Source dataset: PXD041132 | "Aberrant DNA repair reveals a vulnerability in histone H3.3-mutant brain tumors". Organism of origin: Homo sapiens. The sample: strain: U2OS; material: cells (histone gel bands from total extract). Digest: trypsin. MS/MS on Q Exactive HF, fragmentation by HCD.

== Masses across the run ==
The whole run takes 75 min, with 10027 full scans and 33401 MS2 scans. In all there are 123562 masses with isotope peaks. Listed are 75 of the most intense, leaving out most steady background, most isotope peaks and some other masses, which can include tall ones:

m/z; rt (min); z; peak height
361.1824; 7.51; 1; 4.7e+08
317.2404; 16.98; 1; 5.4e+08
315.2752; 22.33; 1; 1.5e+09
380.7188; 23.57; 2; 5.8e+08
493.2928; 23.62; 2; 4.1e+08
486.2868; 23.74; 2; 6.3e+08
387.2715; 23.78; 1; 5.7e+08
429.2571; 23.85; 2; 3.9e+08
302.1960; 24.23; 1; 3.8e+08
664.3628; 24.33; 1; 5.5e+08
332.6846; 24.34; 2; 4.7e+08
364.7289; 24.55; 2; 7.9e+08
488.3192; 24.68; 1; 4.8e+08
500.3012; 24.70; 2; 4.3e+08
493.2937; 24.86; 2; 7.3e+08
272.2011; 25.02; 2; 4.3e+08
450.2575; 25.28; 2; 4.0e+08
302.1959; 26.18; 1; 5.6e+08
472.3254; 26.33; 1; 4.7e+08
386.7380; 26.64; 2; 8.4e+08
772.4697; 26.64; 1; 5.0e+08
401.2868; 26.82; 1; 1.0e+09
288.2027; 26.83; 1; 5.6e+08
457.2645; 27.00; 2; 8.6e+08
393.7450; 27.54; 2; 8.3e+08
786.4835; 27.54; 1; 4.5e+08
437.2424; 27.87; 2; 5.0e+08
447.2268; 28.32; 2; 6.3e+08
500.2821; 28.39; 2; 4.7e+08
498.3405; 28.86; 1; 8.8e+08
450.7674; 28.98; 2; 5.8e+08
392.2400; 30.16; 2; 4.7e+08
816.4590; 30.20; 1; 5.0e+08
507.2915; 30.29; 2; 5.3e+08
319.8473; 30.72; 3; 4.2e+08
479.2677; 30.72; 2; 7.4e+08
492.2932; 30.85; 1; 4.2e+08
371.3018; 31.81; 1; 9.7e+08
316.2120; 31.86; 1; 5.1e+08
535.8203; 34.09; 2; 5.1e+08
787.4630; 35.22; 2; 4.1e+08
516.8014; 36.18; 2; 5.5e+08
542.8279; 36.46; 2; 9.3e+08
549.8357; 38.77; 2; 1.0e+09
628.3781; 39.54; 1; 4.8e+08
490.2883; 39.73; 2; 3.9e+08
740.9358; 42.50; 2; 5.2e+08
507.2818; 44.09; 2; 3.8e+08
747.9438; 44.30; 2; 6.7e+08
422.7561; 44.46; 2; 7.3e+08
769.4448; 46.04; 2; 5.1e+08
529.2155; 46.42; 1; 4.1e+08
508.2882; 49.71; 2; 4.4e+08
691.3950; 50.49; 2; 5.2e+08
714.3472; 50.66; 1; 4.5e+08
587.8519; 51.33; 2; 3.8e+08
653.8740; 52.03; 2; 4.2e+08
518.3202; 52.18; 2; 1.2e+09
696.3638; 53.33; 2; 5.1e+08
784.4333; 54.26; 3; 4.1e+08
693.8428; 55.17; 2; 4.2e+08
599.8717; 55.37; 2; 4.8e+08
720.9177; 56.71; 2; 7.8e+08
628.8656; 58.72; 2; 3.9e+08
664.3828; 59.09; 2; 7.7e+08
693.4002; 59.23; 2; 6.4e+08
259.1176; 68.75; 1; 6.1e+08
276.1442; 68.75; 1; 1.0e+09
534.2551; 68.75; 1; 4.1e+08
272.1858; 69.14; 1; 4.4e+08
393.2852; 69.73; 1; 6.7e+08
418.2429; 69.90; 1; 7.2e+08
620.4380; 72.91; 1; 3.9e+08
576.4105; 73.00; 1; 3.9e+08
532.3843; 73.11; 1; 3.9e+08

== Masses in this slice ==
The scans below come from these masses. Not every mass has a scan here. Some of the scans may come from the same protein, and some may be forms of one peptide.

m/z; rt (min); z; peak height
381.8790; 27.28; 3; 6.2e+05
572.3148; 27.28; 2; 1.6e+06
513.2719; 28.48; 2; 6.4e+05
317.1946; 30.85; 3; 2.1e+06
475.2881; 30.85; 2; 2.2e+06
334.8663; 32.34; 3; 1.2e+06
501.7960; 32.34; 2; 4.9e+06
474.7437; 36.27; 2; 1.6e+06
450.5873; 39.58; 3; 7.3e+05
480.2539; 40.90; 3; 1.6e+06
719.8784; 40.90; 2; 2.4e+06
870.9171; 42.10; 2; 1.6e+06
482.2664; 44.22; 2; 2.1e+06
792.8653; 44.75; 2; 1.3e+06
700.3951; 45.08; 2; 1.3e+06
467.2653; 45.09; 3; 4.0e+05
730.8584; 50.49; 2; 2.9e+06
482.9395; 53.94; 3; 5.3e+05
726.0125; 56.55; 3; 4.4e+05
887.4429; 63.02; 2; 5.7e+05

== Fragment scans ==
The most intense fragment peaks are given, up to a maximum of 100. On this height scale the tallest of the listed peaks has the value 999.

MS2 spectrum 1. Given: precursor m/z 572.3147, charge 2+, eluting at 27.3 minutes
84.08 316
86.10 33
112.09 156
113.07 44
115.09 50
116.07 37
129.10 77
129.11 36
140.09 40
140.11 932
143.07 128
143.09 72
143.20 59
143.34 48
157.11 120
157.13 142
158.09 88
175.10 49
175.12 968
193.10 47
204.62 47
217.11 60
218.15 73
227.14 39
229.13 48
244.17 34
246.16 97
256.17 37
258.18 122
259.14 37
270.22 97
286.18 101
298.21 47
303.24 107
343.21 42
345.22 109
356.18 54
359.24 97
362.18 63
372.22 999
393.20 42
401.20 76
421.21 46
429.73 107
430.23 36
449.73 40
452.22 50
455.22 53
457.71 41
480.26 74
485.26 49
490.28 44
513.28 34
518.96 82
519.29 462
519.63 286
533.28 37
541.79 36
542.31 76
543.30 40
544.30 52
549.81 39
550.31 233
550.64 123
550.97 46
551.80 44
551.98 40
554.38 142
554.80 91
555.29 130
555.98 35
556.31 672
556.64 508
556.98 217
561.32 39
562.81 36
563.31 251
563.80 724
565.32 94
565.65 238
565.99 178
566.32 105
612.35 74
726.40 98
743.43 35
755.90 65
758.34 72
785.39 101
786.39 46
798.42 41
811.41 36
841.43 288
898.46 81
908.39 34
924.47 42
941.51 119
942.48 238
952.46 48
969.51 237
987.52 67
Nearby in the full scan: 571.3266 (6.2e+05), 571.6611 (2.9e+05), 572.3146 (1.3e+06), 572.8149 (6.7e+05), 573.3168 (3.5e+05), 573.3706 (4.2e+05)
Peptide candidates:
1. K[+56.0262]TDNNRIAR - highly likely
Peak identities:
m/z 86.10: imm L/I
m/z 112.09: imm R-NH3
m/z 129.11: imm R
m/z 157.11: y(1)-H2O
m/z 157.13: a(1)
m/z 158.09: y(1)-NH3
m/z 175.12: y(1)
m/z 229.13: y(2)-NH3
m/z 246.16: y(2)
m/z 258.18: a(2)
m/z 286.18: b(2)
m/z 359.24: y(3)
m/z 372.22: y(6) 2+
m/z 393.20: b(6) 2+
m/z 401.20: b(3)
m/z 421.21: y(7)-NH3 2+
m/z 429.73: y(7) 2+
m/z 449.73: b(7) 2+
m/z 480.26: y(8) 2+
m/z 485.26: b(8) 2+
m/z 563.31: p-H2O 2+
m/z 563.80: p-NH3 2+
m/z 612.35: y(5)-NH3
m/z 726.40: y(6)-NH3
m/z 743.43: y(6)
m/z 785.39: b(6)
m/z 841.43: y(7)-NH3
m/z 898.46: b(7)
m/z 941.51: a(8)
m/z 942.48: y(8)-NH3
m/z 969.51: b(8)

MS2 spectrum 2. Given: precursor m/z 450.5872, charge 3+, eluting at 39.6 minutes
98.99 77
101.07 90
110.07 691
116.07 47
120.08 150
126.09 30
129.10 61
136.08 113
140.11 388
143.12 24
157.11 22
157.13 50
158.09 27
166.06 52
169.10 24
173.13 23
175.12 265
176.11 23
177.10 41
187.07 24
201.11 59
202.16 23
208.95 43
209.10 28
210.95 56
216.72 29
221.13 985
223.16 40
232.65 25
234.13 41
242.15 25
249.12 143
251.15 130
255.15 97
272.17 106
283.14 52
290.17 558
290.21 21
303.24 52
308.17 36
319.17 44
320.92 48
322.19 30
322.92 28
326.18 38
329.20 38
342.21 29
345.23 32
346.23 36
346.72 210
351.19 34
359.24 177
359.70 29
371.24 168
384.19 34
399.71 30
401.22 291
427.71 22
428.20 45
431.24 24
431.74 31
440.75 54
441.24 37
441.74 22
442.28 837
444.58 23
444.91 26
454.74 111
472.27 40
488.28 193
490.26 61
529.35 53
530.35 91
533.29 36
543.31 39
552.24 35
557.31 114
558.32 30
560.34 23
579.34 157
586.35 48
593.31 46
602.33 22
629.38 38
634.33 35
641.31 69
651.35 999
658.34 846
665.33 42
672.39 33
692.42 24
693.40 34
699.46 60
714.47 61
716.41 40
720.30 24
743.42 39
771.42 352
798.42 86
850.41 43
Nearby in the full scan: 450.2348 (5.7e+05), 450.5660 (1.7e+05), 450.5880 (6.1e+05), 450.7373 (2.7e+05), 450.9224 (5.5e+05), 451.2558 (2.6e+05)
Peptide candidates:
1. RK[+56.0262]MADLHAVPR - highly likely
Peak identities:
m/z 110.07: imm H
m/z 157.11: y(1)-H2O
m/z 158.09: y(1)-NH3
m/z 175.12: y(1)
m/z 187.07: internal-AD
m/z 209.10: internal-HA
m/z 223.16: internal-LH-CO
m/z 251.15: internal-LH
m/z 255.15: y(2)-NH3
m/z 272.17: y(2)
m/z 290.17: y(5) 2+
m/z 308.17: internal-HAV
m/z 322.19: internal-LHA
m/z 346.72: y(6) 2+
m/z 371.24: y(3)
m/z 431.24: y(8)-NH3 2+
m/z 442.28: y(4)
m/z 444.58: p-H2O 3+
m/z 444.91: p-NH3 3+
m/z 454.74: b(7) 2+
m/z 472.27: b(3)
m/z 490.26: b(8) 2+
m/z 543.31: b(4)
m/z 579.34: y(5)
m/z 641.31: b(5)-NH3
m/z 658.34: b(5)
m/z 692.42: y(6)
m/z 771.42: b(6)

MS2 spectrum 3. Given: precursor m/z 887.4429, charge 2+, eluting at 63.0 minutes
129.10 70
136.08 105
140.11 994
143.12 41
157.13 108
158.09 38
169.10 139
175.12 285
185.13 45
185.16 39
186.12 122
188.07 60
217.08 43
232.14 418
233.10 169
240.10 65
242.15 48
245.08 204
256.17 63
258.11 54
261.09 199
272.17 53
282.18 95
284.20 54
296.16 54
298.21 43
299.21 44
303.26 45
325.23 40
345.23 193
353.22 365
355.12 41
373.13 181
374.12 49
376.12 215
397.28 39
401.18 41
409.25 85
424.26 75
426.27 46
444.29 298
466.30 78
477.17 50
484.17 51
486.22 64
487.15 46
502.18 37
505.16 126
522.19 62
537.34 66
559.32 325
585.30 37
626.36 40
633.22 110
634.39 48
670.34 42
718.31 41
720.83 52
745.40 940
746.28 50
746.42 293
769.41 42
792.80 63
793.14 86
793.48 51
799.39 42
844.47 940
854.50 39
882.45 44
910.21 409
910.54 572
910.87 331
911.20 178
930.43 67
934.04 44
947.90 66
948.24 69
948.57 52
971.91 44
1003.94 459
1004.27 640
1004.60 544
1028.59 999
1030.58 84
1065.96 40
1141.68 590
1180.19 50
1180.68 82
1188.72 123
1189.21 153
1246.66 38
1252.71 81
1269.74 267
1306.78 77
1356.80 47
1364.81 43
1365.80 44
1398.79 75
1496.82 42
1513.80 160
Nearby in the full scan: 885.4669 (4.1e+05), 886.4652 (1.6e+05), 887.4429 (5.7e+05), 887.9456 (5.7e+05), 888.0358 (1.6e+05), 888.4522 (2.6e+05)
Peptide candidates:
1. MEDEQLK[+56.0262]VWDVIGR - highly likely
Peak identities:
m/z 158.09: y(1)-NH3
m/z 175.12: y(1)
m/z 217.08: internal-ED-CO
m/z 232.14: y(2)
m/z 233.10: a(2)
m/z 240.10: internal-EQ-H2O
m/z 242.15: internal-QL
m/z 245.08: internal-ED
m/z 258.11: internal-EQ
m/z 261.09: b(2)
m/z 284.20: internal-K[+56.0262]V
m/z 298.21: internal-LK[+56.0262]
m/z 345.23: y(3)
m/z 355.12: internal-DEQ-H2O
m/z 373.13: internal-DEQ
m/z 374.12: internal-EDE
m/z 376.12: b(3)
m/z 397.28: internal-LK[+56.0262]V
m/z 401.18: internal-VWD
m/z 426.27: internal-QLK[+56.0262]
m/z 444.29: y(4)
m/z 477.17: a(4)
m/z 487.15: b(4)-H2O
m/z 502.18: internal-EDEQ
m/z 505.16: b(4)
m/z 559.32: y(5)
m/z 585.30: internal-K[+56.0262]VWD
m/z 626.36: y(10)-H2O 2+
m/z 633.22: b(5)
m/z 745.40: y(6)
m/z 844.47: y(7)
m/z 930.43: b(7)
m/z 1028.59: y(8)
m/z 1141.68: y(9)
m/z 1252.71: y(10)-NH3
m/z 1269.74: y(10)
m/z 1398.79: y(11)
m/z 1513.80: y(12)

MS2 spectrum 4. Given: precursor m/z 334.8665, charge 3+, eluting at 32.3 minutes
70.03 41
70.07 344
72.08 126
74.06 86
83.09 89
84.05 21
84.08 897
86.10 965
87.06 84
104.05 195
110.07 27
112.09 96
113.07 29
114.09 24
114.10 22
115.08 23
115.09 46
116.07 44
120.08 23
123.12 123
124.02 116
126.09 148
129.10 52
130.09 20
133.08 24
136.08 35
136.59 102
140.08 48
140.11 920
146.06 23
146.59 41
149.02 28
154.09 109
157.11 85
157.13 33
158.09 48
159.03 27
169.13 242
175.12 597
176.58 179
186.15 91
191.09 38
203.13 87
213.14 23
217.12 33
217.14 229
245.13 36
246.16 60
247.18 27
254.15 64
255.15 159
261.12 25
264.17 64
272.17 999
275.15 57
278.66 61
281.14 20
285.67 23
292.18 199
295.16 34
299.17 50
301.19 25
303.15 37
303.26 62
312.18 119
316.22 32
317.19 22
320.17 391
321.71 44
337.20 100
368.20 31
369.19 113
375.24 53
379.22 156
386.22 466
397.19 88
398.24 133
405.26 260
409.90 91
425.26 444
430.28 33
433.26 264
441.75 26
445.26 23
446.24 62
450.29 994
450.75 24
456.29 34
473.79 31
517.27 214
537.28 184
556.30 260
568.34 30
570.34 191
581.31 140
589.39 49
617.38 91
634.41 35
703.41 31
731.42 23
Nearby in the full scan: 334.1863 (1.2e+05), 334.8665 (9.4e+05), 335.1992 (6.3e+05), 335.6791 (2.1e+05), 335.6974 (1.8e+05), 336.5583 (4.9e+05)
Peptide candidates:
1. RYIK[+56.0262]NPR - highly likely
Peak identities:
m/z 70.07: imm P
m/z 86.10: imm L/I
m/z 87.06: imm N
m/z 112.09: imm R-NH3
m/z 136.08: imm Y
m/z 136.59: y(2) 2+
m/z 157.11: y(1)-H2O
m/z 158.09: y(1)-NH3
m/z 175.12: y(1)
m/z 255.15: y(2)-NH3
m/z 272.17: y(2)
m/z 285.67: y(4) 2+
m/z 292.18: a(2)
m/z 303.15: b(2)-NH3
m/z 320.17: b(2)
m/z 368.20: y(3)-H2O
m/z 369.19: y(3)-NH3
m/z 386.22: y(3)
m/z 405.26: a(3)
m/z 433.26: b(3)
m/z 570.34: y(4)
m/z 589.39: a(4)
m/z 617.38: b(4)
m/z 731.42: b(5)

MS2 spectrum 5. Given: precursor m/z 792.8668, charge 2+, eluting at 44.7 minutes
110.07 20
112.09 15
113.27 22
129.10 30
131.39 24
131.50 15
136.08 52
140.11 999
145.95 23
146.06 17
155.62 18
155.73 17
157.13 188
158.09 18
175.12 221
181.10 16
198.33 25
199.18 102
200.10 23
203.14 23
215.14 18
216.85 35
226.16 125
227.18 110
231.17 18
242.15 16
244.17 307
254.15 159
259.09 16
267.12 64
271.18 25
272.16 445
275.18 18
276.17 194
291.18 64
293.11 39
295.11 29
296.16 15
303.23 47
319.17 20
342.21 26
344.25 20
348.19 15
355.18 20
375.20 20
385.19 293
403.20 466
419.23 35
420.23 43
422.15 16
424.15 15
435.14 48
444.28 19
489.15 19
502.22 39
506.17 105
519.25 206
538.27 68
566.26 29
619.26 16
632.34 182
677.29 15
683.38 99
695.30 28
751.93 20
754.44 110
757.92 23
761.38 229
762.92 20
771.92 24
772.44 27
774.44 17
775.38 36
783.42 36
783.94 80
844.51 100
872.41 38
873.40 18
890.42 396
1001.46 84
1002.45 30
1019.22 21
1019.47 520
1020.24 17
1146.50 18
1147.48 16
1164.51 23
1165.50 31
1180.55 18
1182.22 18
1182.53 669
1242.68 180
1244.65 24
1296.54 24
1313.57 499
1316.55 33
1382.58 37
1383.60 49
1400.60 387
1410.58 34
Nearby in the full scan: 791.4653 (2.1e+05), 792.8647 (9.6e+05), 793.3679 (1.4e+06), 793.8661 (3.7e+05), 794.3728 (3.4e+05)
Peptide candidates:
1. K[+56.0262]SMYEEEINETR - highly likely
Peak identities:
m/z 112.09: imm R-NH3
m/z 136.08: imm Y
m/z 157.13: a(1)
m/z 158.09: y(1)-NH3
m/z 175.12: y(1)
m/z 244.17: a(2)
m/z 254.15: b(2)-H2O
m/z 259.09: internal-EE
m/z 267.12: internal-MY-CO
m/z 272.16: b(2)
m/z 276.17: y(2)
m/z 293.11: internal-YE
m/z 295.11: internal-MY
m/z 375.20: a(3)
m/z 385.19: b(3)-H2O
m/z 403.20: b(3)
m/z 422.15: internal-YEE
m/z 424.15: internal-MYE
m/z 502.22: y(4)-NH3
m/z 519.25: y(4)
m/z 632.34: y(5)
m/z 677.29: b(5)-H2O
m/z 695.30: b(5)
m/z 761.38: y(6)
m/z 872.41: y(7)-H2O
m/z 873.40: y(7)-NH3
m/z 890.42: y(7)
m/z 1001.46: y(8)-H2O
m/z 1002.45: y(8)-NH3
m/z 1019.47: y(8)
m/z 1165.50: y(9)-NH3
m/z 1182.53: y(9)
m/z 1296.54: y(10)-NH3
m/z 1313.57: y(10)
m/z 1382.58: y(11)-H2O
m/z 1400.60: y(11)

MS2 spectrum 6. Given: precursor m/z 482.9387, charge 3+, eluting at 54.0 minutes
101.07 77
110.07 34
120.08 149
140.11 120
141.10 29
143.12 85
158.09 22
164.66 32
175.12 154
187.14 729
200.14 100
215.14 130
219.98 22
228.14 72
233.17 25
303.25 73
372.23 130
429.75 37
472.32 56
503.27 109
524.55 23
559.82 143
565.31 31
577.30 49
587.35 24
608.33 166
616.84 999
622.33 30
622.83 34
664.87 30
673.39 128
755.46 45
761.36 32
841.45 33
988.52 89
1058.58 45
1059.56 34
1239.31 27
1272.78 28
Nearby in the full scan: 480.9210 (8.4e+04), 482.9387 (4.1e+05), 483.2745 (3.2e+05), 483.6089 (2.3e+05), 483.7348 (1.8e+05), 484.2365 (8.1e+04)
Peptide candidates:
1. TLNIFDRDLK[+56.0262]R - highly likely
Peak identities:
m/z 120.08: imm F
m/z 158.09: y(1)-NH3
m/z 175.12: y(1)
m/z 187.14: a(2)
m/z 200.14: internal-LN-CO
m/z 215.14: b(2)
m/z 228.14: internal-LN
m/z 372.23: y(5) 2+
m/z 472.32: y(3)
m/z 503.27: y(7) 2+
m/z 559.82: y(8) 2+
m/z 587.35: y(4)
m/z 608.33: y(9)-NH3 2+
m/z 616.84: y(9) 2+
m/z 664.87: y(10)-NH3 2+
m/z 673.39: y(10) 2+
m/z 841.45: y(6)-NH3
m/z 988.52: y(7)-NH3

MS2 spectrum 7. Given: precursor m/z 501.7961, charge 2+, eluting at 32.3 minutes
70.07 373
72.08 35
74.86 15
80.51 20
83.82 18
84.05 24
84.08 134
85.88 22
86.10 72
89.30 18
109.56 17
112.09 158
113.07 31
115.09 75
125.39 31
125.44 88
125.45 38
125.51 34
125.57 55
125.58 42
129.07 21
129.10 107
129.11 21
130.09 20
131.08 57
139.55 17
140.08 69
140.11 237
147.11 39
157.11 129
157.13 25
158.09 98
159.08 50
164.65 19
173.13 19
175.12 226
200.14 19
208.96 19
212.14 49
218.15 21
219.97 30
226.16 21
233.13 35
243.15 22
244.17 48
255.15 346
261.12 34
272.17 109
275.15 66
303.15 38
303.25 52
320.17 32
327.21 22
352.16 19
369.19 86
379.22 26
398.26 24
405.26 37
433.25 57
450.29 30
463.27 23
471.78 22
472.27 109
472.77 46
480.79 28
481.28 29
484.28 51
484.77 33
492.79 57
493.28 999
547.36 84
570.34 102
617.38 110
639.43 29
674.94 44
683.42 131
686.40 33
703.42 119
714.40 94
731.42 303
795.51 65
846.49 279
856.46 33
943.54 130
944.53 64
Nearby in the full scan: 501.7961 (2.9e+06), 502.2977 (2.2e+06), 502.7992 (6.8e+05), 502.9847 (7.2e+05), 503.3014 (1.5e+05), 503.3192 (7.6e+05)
Same neutral mass as scan 4, at another charge and at about the same time. The peaks in common include scan 4's b(2), b(3), b(4), b(5), y(1), y(2) and y(4).
Peptide candidates:
1. RYIK[+56.0262]NPR - highly likely
Peak identities:
m/z 70.07: imm P
m/z 86.10: imm L/I
m/z 112.09: imm R-NH3
m/z 129.11: a(1)
m/z 157.11: y(1)-H2O
m/z 158.09: y(1)-NH3
m/z 175.12: y(1)
m/z 255.15: y(2)-NH3
m/z 272.17: y(2)
m/z 303.15: b(2)-NH3
m/z 320.17: b(2)
m/z 369.19: y(3)-NH3
m/z 405.26: a(3)
m/z 433.25: b(3)
m/z 492.79: p-H2O 2+
m/z 493.28: p-NH3 2+
m/z 570.34: y(4)
m/z 617.38: b(4)
m/z 683.42: y(5)
m/z 703.42: a(5)
m/z 714.40: b(5)-NH3
m/z 731.42: b(5)
m/z 846.49: y(6)

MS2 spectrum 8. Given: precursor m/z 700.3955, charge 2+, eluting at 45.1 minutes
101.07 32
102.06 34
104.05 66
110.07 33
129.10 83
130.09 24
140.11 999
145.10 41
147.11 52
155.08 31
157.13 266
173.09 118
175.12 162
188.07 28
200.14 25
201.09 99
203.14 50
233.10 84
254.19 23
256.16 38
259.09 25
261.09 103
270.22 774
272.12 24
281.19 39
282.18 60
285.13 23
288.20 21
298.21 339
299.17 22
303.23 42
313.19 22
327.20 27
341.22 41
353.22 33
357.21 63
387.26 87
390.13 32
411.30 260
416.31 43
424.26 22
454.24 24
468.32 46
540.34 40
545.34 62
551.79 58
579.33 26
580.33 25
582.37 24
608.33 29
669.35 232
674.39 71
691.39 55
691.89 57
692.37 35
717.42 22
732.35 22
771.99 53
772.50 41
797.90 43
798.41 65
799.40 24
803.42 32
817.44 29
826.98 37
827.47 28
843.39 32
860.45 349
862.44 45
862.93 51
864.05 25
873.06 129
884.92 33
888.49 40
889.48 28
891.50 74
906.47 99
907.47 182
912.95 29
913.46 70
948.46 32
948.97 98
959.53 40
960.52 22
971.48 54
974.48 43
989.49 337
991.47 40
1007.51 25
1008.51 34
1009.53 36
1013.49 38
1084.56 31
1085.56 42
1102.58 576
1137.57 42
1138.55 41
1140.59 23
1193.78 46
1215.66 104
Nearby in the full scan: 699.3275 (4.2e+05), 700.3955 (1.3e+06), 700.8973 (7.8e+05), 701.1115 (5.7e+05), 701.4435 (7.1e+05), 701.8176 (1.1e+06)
Peptide candidates:
1. K[+56.0262]LLEGEEERLK - highly likely
Peak identities:
m/z 102.06: imm E
m/z 129.10: y(1)-H2O
m/z 130.09: y(1)-NH3
m/z 147.11: y(1)
m/z 157.13: a(1)
m/z 259.09: internal-EE
m/z 270.22: a(2)
m/z 281.19: b(2)-NH3
m/z 298.21: b(2)
m/z 411.30: b(3)
m/z 540.34: b(4)
m/z 545.34: y(4)
m/z 551.79: y(9) 2+
m/z 608.33: y(10) 2+
m/z 674.39: y(5)
m/z 691.39: p-H2O 2+
m/z 691.89: p-H2O 2+ 13C
m/z 803.42: y(6)
m/z 860.45: y(7)
m/z 971.48: y(8)-H2O
m/z 989.49: y(8)
m/z 1084.56: y(9)-H2O
m/z 1085.56: y(9)-NH3
m/z 1102.58: y(9)
m/z 1140.59: b(9)
m/z 1215.66: y(10)

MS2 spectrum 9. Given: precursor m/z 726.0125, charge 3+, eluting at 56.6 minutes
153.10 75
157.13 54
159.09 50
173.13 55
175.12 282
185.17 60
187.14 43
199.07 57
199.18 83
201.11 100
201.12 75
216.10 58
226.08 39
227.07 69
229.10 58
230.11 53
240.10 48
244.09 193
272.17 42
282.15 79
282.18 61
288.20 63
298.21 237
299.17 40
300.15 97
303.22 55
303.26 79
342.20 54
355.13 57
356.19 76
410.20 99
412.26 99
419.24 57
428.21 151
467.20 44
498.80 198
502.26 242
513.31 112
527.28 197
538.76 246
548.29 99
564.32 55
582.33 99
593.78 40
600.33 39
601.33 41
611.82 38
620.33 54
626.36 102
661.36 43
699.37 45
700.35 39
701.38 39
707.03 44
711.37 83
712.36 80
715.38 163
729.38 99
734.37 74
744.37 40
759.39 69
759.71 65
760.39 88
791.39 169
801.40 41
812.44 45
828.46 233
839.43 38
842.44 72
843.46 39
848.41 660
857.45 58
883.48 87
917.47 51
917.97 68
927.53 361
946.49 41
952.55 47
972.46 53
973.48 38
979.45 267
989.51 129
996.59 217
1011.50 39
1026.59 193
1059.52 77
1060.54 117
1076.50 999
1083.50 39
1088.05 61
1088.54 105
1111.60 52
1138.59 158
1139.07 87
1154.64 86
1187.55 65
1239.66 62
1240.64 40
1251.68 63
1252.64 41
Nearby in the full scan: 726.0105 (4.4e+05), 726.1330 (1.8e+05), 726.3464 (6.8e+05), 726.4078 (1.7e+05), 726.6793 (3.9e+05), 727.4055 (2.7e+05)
Peptide candidates:
1. LK[+56.0262]NTSEQDQPMGGWEMIR - highly likely
Peak identities:
m/z 159.09: imm W
m/z 175.12: y(1)
m/z 288.20: y(2)
m/z 298.21: b(2)
m/z 356.19: b(6)-H2O 2+
m/z 412.26: b(3)
m/z 419.24: y(3)
m/z 513.31: b(4)
m/z 538.76: y(9) 2+
m/z 548.29: y(4)
m/z 582.33: b(5)-H2O
m/z 593.78: y(10)-H2O 2+
m/z 600.33: b(5)
m/z 711.37: b(6)-H2O
m/z 712.36: b(6)-NH3
m/z 729.38: b(6)
m/z 734.37: y(5)
m/z 791.39: y(6)
m/z 839.43: b(7)-H2O
m/z 848.41: y(7)
m/z 972.46: b(8)
m/z 979.45: y(8)
m/z 1076.50: y(9)
m/z 1083.50: b(9)-NH3
m/z 1187.55: y(10)-NH3

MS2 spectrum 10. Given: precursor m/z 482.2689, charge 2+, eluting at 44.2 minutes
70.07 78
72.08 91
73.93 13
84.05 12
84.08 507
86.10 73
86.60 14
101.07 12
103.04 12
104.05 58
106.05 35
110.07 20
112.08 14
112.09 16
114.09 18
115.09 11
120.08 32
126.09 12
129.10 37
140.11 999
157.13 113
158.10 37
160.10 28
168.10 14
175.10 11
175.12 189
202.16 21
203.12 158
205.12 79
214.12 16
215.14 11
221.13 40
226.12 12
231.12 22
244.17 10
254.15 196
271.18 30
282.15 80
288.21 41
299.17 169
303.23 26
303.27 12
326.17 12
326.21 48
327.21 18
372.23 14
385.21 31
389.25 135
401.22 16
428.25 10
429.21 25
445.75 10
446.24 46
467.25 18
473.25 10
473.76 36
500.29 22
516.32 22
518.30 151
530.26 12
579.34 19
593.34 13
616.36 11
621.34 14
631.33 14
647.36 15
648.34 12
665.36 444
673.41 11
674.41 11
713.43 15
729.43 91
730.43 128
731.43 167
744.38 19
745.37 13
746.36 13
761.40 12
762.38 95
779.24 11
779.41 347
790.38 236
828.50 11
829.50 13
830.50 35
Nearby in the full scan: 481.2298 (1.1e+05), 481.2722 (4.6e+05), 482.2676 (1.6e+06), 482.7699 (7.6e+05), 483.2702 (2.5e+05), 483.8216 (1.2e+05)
Peptide candidates:
1. K[+56.0262]NFETLR - highly likely
Peak identities:
m/z 84.05: imm E-H2O
m/z 86.10: imm L/I
m/z 112.09: imm R-NH3
m/z 120.08: imm F
m/z 157.13: a(1)
m/z 175.12: y(1)
m/z 271.18: a(2)
m/z 282.15: b(2)-NH3
m/z 288.21: y(2)
m/z 299.17: b(2)
m/z 372.23: y(3)-NH3
m/z 389.25: y(3)
m/z 429.21: b(3)-NH3
m/z 446.24: b(3)
m/z 473.76: p-NH3 2+
m/z 500.29: y(4)-H2O
m/z 518.30: y(4)
m/z 647.36: y(5)-H2O
m/z 648.34: y(5)-NH3
m/z 665.36: y(5)
m/z 761.40: y(6)-H2O
m/z 762.38: y(6)-NH3
m/z 779.41: y(6)

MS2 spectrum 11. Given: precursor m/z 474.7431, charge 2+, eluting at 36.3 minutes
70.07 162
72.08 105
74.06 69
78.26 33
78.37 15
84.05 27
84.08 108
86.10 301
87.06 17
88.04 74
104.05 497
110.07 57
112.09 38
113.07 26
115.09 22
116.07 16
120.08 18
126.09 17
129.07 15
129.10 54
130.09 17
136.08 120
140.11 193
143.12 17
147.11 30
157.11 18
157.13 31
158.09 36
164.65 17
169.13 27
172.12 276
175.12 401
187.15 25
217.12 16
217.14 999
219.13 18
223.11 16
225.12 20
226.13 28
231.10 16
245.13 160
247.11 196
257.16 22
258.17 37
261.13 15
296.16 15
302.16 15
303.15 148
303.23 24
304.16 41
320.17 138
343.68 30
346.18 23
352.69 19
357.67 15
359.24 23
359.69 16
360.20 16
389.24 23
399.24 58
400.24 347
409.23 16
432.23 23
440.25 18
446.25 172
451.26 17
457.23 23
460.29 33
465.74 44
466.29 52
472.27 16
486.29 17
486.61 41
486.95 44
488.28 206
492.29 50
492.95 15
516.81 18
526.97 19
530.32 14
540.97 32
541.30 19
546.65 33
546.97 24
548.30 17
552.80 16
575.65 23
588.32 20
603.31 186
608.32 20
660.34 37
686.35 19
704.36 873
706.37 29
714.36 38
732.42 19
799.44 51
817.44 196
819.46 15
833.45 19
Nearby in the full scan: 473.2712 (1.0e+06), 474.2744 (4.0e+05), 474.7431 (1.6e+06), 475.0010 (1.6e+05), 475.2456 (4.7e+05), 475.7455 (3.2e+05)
Peptide candidates:
1. MLTDK[+56.0262]ER - highly likely
Peak identities:
m/z 74.06: imm T
m/z 84.05: imm E-H2O
m/z 86.10: imm L/I
m/z 88.04: imm D
m/z 104.05: imm M
m/z 112.09: imm R-NH3
m/z 157.11: y(1)-H2O
m/z 158.09: y(1)-NH3
m/z 175.12: y(1)
m/z 217.14: a(2)
m/z 245.13: b(2)
m/z 302.16: y(4) 2+
m/z 304.16: y(2)
m/z 343.68: y(5)-H2O 2+
m/z 346.18: b(3)
m/z 352.69: y(5) 2+
m/z 409.23: y(6) 2+
m/z 465.74: p-H2O 2+
m/z 488.28: y(3)
m/z 603.31: y(4)
m/z 686.35: y(5)-H2O
m/z 704.36: y(5)
m/z 799.44: y(6)-H2O
m/z 817.44: y(6)

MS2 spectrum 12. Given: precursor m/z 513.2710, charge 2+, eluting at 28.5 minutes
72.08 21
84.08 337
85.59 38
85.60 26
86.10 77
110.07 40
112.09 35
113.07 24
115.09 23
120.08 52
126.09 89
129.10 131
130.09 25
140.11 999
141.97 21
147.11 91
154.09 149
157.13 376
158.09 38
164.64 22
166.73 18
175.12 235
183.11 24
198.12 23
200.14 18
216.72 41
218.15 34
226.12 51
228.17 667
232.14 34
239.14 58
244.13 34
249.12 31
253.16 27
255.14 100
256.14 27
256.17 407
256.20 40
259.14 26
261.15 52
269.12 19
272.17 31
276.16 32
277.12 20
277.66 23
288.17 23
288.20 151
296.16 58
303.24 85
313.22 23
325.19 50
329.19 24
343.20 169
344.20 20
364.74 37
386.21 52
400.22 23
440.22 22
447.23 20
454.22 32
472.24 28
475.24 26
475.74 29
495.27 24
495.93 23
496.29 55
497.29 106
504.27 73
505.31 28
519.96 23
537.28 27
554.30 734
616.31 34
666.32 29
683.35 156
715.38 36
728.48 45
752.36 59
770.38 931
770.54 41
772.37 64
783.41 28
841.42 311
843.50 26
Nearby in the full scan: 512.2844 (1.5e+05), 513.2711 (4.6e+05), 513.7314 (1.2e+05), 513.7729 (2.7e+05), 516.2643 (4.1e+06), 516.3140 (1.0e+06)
Peptide candidates:
1. K[+56.0262]ASEPAGGPR - highly likely
Peak identities:
m/z 112.09: imm R-NH3
m/z 157.13: a(1)
m/z 158.09: y(1)-NH3
m/z 175.12: y(1)
m/z 226.12: internal-PAG
m/z 228.17: a(2)
m/z 239.14: b(2)-NH3
m/z 255.14: y(2)-NH3
m/z 256.17: b(2)
m/z 272.17: y(2)
m/z 277.66: y(6) 2+
m/z 325.19: b(3)-H2O
m/z 329.19: y(3)
m/z 343.20: b(3)
m/z 386.21: y(4)
m/z 440.22: y(5)-NH3
m/z 472.24: b(4)
m/z 504.27: p-H2O 2+
m/z 537.28: y(6)-NH3
m/z 554.30: y(6)
m/z 666.32: y(7)-NH3
m/z 683.35: y(7)
m/z 752.36: y(8)-H2O
m/z 770.38: y(8)
m/z 841.42: y(9)

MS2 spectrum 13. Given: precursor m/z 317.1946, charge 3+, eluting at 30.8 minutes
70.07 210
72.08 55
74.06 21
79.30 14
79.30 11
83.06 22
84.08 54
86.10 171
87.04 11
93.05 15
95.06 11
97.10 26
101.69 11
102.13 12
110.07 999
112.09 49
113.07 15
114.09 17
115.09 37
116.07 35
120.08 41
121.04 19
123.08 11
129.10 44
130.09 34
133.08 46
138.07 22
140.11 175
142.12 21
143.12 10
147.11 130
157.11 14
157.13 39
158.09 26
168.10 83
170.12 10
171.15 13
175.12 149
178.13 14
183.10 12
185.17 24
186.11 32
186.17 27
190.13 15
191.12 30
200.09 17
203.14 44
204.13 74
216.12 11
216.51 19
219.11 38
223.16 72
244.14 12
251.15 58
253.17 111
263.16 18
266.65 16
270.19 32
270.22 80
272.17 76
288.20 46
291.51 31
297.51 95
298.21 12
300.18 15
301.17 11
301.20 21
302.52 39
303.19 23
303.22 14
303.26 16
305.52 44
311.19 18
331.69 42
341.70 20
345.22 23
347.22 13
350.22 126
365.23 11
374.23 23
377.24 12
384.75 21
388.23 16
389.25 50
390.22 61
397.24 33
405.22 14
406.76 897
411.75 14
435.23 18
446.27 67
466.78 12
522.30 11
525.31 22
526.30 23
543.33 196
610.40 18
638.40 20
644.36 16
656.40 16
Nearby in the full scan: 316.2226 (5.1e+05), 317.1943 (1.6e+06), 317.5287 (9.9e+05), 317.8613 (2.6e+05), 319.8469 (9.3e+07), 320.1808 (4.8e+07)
Peptide candidates:
1. HLRPGTLR - almost certain
Peak identities:
m/z 70.07: imm P
m/z 74.06: imm T
m/z 86.10: imm L/I
m/z 110.07: imm H
m/z 112.09: imm R-NH3
m/z 157.11: y(1)-H2O
m/z 158.09: y(1)-NH3
m/z 175.12: y(1)
m/z 204.13: b(3) 2+
m/z 223.16: a(2)
m/z 244.14: b(4)-NH3 2+
m/z 251.15: b(2)
m/z 263.16: y(5)-H2O 2+
m/z 270.19: y(2)-H2O
m/z 272.17: y(5) 2+
m/z 288.20: y(2)
m/z 311.19: p-H2O 3+
m/z 331.69: b(6) 2+
m/z 341.70: y(6)-NH3 2+
m/z 350.22: y(6) 2+
m/z 388.23: b(7) 2+
m/z 389.25: y(3)
m/z 390.22: b(3)-NH3
m/z 406.76: y(7) 2+
m/z 446.27: y(4)
m/z 525.31: y(5)-H2O
m/z 526.30: y(5)-NH3
m/z 543.33: y(5)
m/z 644.36: b(6)-H2O

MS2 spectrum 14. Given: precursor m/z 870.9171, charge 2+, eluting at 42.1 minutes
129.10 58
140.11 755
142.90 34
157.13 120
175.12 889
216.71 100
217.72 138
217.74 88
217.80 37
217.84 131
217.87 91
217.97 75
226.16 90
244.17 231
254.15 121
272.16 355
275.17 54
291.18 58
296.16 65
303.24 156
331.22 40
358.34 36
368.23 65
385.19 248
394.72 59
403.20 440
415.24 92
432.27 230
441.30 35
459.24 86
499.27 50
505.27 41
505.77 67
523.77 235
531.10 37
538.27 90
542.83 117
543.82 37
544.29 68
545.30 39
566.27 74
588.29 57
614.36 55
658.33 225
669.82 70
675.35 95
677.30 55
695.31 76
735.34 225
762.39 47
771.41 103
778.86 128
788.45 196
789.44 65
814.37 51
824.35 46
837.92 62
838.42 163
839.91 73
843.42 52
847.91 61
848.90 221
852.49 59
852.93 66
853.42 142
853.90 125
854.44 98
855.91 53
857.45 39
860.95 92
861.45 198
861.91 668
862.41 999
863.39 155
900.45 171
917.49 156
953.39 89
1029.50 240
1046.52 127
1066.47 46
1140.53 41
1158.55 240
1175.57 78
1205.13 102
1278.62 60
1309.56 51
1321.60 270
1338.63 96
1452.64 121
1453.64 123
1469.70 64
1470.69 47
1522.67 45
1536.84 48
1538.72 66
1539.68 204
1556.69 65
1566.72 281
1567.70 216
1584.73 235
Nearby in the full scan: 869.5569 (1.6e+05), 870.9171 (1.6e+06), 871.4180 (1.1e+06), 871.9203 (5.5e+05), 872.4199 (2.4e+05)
Against scan 5, the neutral mass is about 156.10 Da heavier. Recurring here: that scan's b(2), b(3), b(5) and y(1). Moved by the same mass: scan 5's y(2) to 432.27 (y(3) here), y(4) to 675.35 (y(5) here), y(5) to 788.45 (y(6) here), y(6) to 917.49 (y(7) here), y(7) to 1046.52 (y(8) here).
Peptide candidates:
1. K[+56.0262]SMYEEEINETRR - about even
2. [+56.0262]-KSMYEEEINETRR - less likely
The peaks do not settle the modification site.
Peak identities (best match):
m/z 157.13: a(1)
m/z 175.12: y(1)
m/z 244.17: a(2)
m/z 254.15: b(2)-H2O
m/z 272.16: b(2)
m/z 331.22: y(2)
m/z 385.19: b(3)-H2O
m/z 394.72: y(6) 2+
m/z 403.20: b(3)
m/z 415.24: y(3)-NH3
m/z 432.27: y(3)
m/z 459.24: y(7) 2+
m/z 523.77: y(8) 2+
m/z 538.27: a(4)
m/z 544.29: y(4)-NH3
m/z 566.27: b(4)
m/z 588.29: y(9) 2+
m/z 658.33: y(5)-NH3
m/z 669.82: y(10) 2+
m/z 675.35: y(5)
m/z 677.30: b(5)-H2O
m/z 695.31: b(5)
m/z 735.34: y(11) 2+
m/z 771.41: y(6)-NH3
m/z 778.86: y(12) 2+
m/z 788.45: y(6)
m/z 824.35: b(6)
m/z 861.91: p-H2O 2+
m/z 862.41: p-NH3 2+
m/z 900.45: y(7)-NH3
m/z 917.49: y(7)
m/z 953.39: b(7)
m/z 1029.50: y(8)-NH3
m/z 1046.52: y(8)
m/z 1066.47: b(8)
m/z 1158.55: y(9)-NH3
m/z 1175.57: y(9)
m/z 1309.56: b(10)
m/z 1321.60: y(10)-NH3
m/z 1338.63: y(10)
m/z 1452.64: y(11)-NH3
m/z 1453.64: y(11)-NH3 13C
m/z 1538.72: a(12)
m/z 1539.68: y(12)-NH3
m/z 1556.69: y(12)
m/z 1566.72: b(12)

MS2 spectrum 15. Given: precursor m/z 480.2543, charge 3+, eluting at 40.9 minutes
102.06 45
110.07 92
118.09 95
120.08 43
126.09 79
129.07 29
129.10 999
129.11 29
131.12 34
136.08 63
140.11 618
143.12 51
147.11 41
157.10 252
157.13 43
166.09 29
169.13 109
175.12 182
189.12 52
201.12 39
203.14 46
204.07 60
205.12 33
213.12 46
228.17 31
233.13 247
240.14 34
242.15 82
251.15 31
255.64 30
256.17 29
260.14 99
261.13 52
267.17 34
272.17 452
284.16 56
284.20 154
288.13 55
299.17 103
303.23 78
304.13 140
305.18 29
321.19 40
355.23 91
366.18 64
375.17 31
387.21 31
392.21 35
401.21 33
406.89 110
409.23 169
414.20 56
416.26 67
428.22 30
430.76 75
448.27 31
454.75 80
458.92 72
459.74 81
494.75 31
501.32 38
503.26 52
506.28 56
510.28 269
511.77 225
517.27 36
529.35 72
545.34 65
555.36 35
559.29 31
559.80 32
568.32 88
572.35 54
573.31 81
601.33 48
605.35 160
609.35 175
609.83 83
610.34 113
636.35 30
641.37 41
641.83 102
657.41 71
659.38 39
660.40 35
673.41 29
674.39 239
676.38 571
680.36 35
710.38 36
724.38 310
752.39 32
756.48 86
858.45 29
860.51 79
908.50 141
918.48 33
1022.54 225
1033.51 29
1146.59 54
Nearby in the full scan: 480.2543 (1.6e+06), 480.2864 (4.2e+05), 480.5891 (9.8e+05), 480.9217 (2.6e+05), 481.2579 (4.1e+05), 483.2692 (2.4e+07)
Peptide candidates:
1. GVM[+15.9949]INK[+56.0262]DVTHPR - highly likely
Peak identities:
m/z 110.07: imm H
m/z 129.10: a(2)
m/z 129.11: imm R
m/z 157.10: b(2)
m/z 175.12: y(1)
m/z 201.12: internal-VT
m/z 205.12: y(3) 2+
m/z 233.13: internal-M[+15.9949]I-CO
m/z 240.14: b(3)-CH4SO
m/z 255.64: y(4) 2+
m/z 261.13: internal-M[+15.9949]I
m/z 272.17: y(2)
m/z 299.17: internal-NK[+56.0262]
m/z 304.13: b(3)
m/z 305.18: y(5) 2+
m/z 375.17: internal-M[+15.9949]IN
m/z 392.21: y(3)-NH3
m/z 409.23: y(3)
m/z 414.20: internal-NK[+56.0262]D
m/z 454.75: y(7) 2+
m/z 458.92: p-CH4SO 3+
m/z 503.26: y(8)-NH3 2+
m/z 510.28: y(4)
m/z 511.77: y(8) 2+
m/z 559.29: internal-M[+15.9949]INK[+56.0262]
m/z 559.80: y(9)-NH3 2+
m/z 568.32: y(9) 2+
m/z 609.35: y(5)
m/z 609.83: y(10)-CH4SO 2+
m/z 610.34: y(10)-CH4SO 2+ 13C
m/z 641.83: y(10) 2+
m/z 724.38: y(6)
m/z 908.50: y(7)
m/z 1022.54: y(8)

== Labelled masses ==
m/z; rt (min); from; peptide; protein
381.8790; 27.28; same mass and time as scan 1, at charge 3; K[+56.0262]TDNNRIAR; CCT3
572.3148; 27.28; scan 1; K[+56.0262]TDNNRIAR; CCT3
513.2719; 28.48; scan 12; K[+56.0262]ASEPAGGPR; ATXN2L
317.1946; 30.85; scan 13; HLRPGTLR; NME7
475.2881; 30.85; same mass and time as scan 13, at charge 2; HLRPGTLR; NME7
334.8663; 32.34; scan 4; RYIK[+56.0262]NPR; CCT3
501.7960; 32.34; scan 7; RYIK[+56.0262]NPR; CCT3
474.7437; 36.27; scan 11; MLTDK[+56.0262]ER; LMNB1
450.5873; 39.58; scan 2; RK[+56.0262]MADLHAVPR; DPYSL3
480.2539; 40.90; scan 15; GVM[+15.9949]INK[+56.0262]DVTHPR; CCT3
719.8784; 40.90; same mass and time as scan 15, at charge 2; GVM[+15.9949]INK[+56.0262]DVTHPR; CCT3
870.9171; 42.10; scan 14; K[+56.0262]SMYEEEINETRR (site uncertain); LMNB1
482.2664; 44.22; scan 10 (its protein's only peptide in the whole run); K[+56.0262]NFETLR; PBDC1 (rests on one peptide)
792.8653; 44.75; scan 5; K[+56.0262]SMYEEEINETR; LMNB1
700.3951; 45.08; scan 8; K[+56.0262]LLEGEEERLK; LMNB1 (or a close relative)
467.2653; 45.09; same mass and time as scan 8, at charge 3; K[+56.0262]LLEGEEERLK; LMNB1 (or a close relative)
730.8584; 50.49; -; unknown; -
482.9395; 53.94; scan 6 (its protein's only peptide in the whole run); TLNIFDRDLK[+56.0262]R; NDUFAF5 (rests on one peptide)
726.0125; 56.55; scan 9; LK[+56.0262]NTSEQDQPMGGWEMIR; LMNB1
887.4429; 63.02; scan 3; MEDEQLK[+56.0262]VWDVIGR; CCS

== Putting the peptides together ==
- Scans 1, 4, 7 and 15: 3 peptides of T-complex protein 1 subunit gamma (CCT3, P49368). These scans cover residues 217-228, 231-237 and 317-325 of its 545 residues.
- Scans 5, 8, 9, 11 and 14: 5 peptides of Lamin-B1 (LMNB1, P20700). These scans cover residues 209-221, 338-344, 379-389 and 456-473 of its 586 residues. 1 of the peptides could also come from a close relative.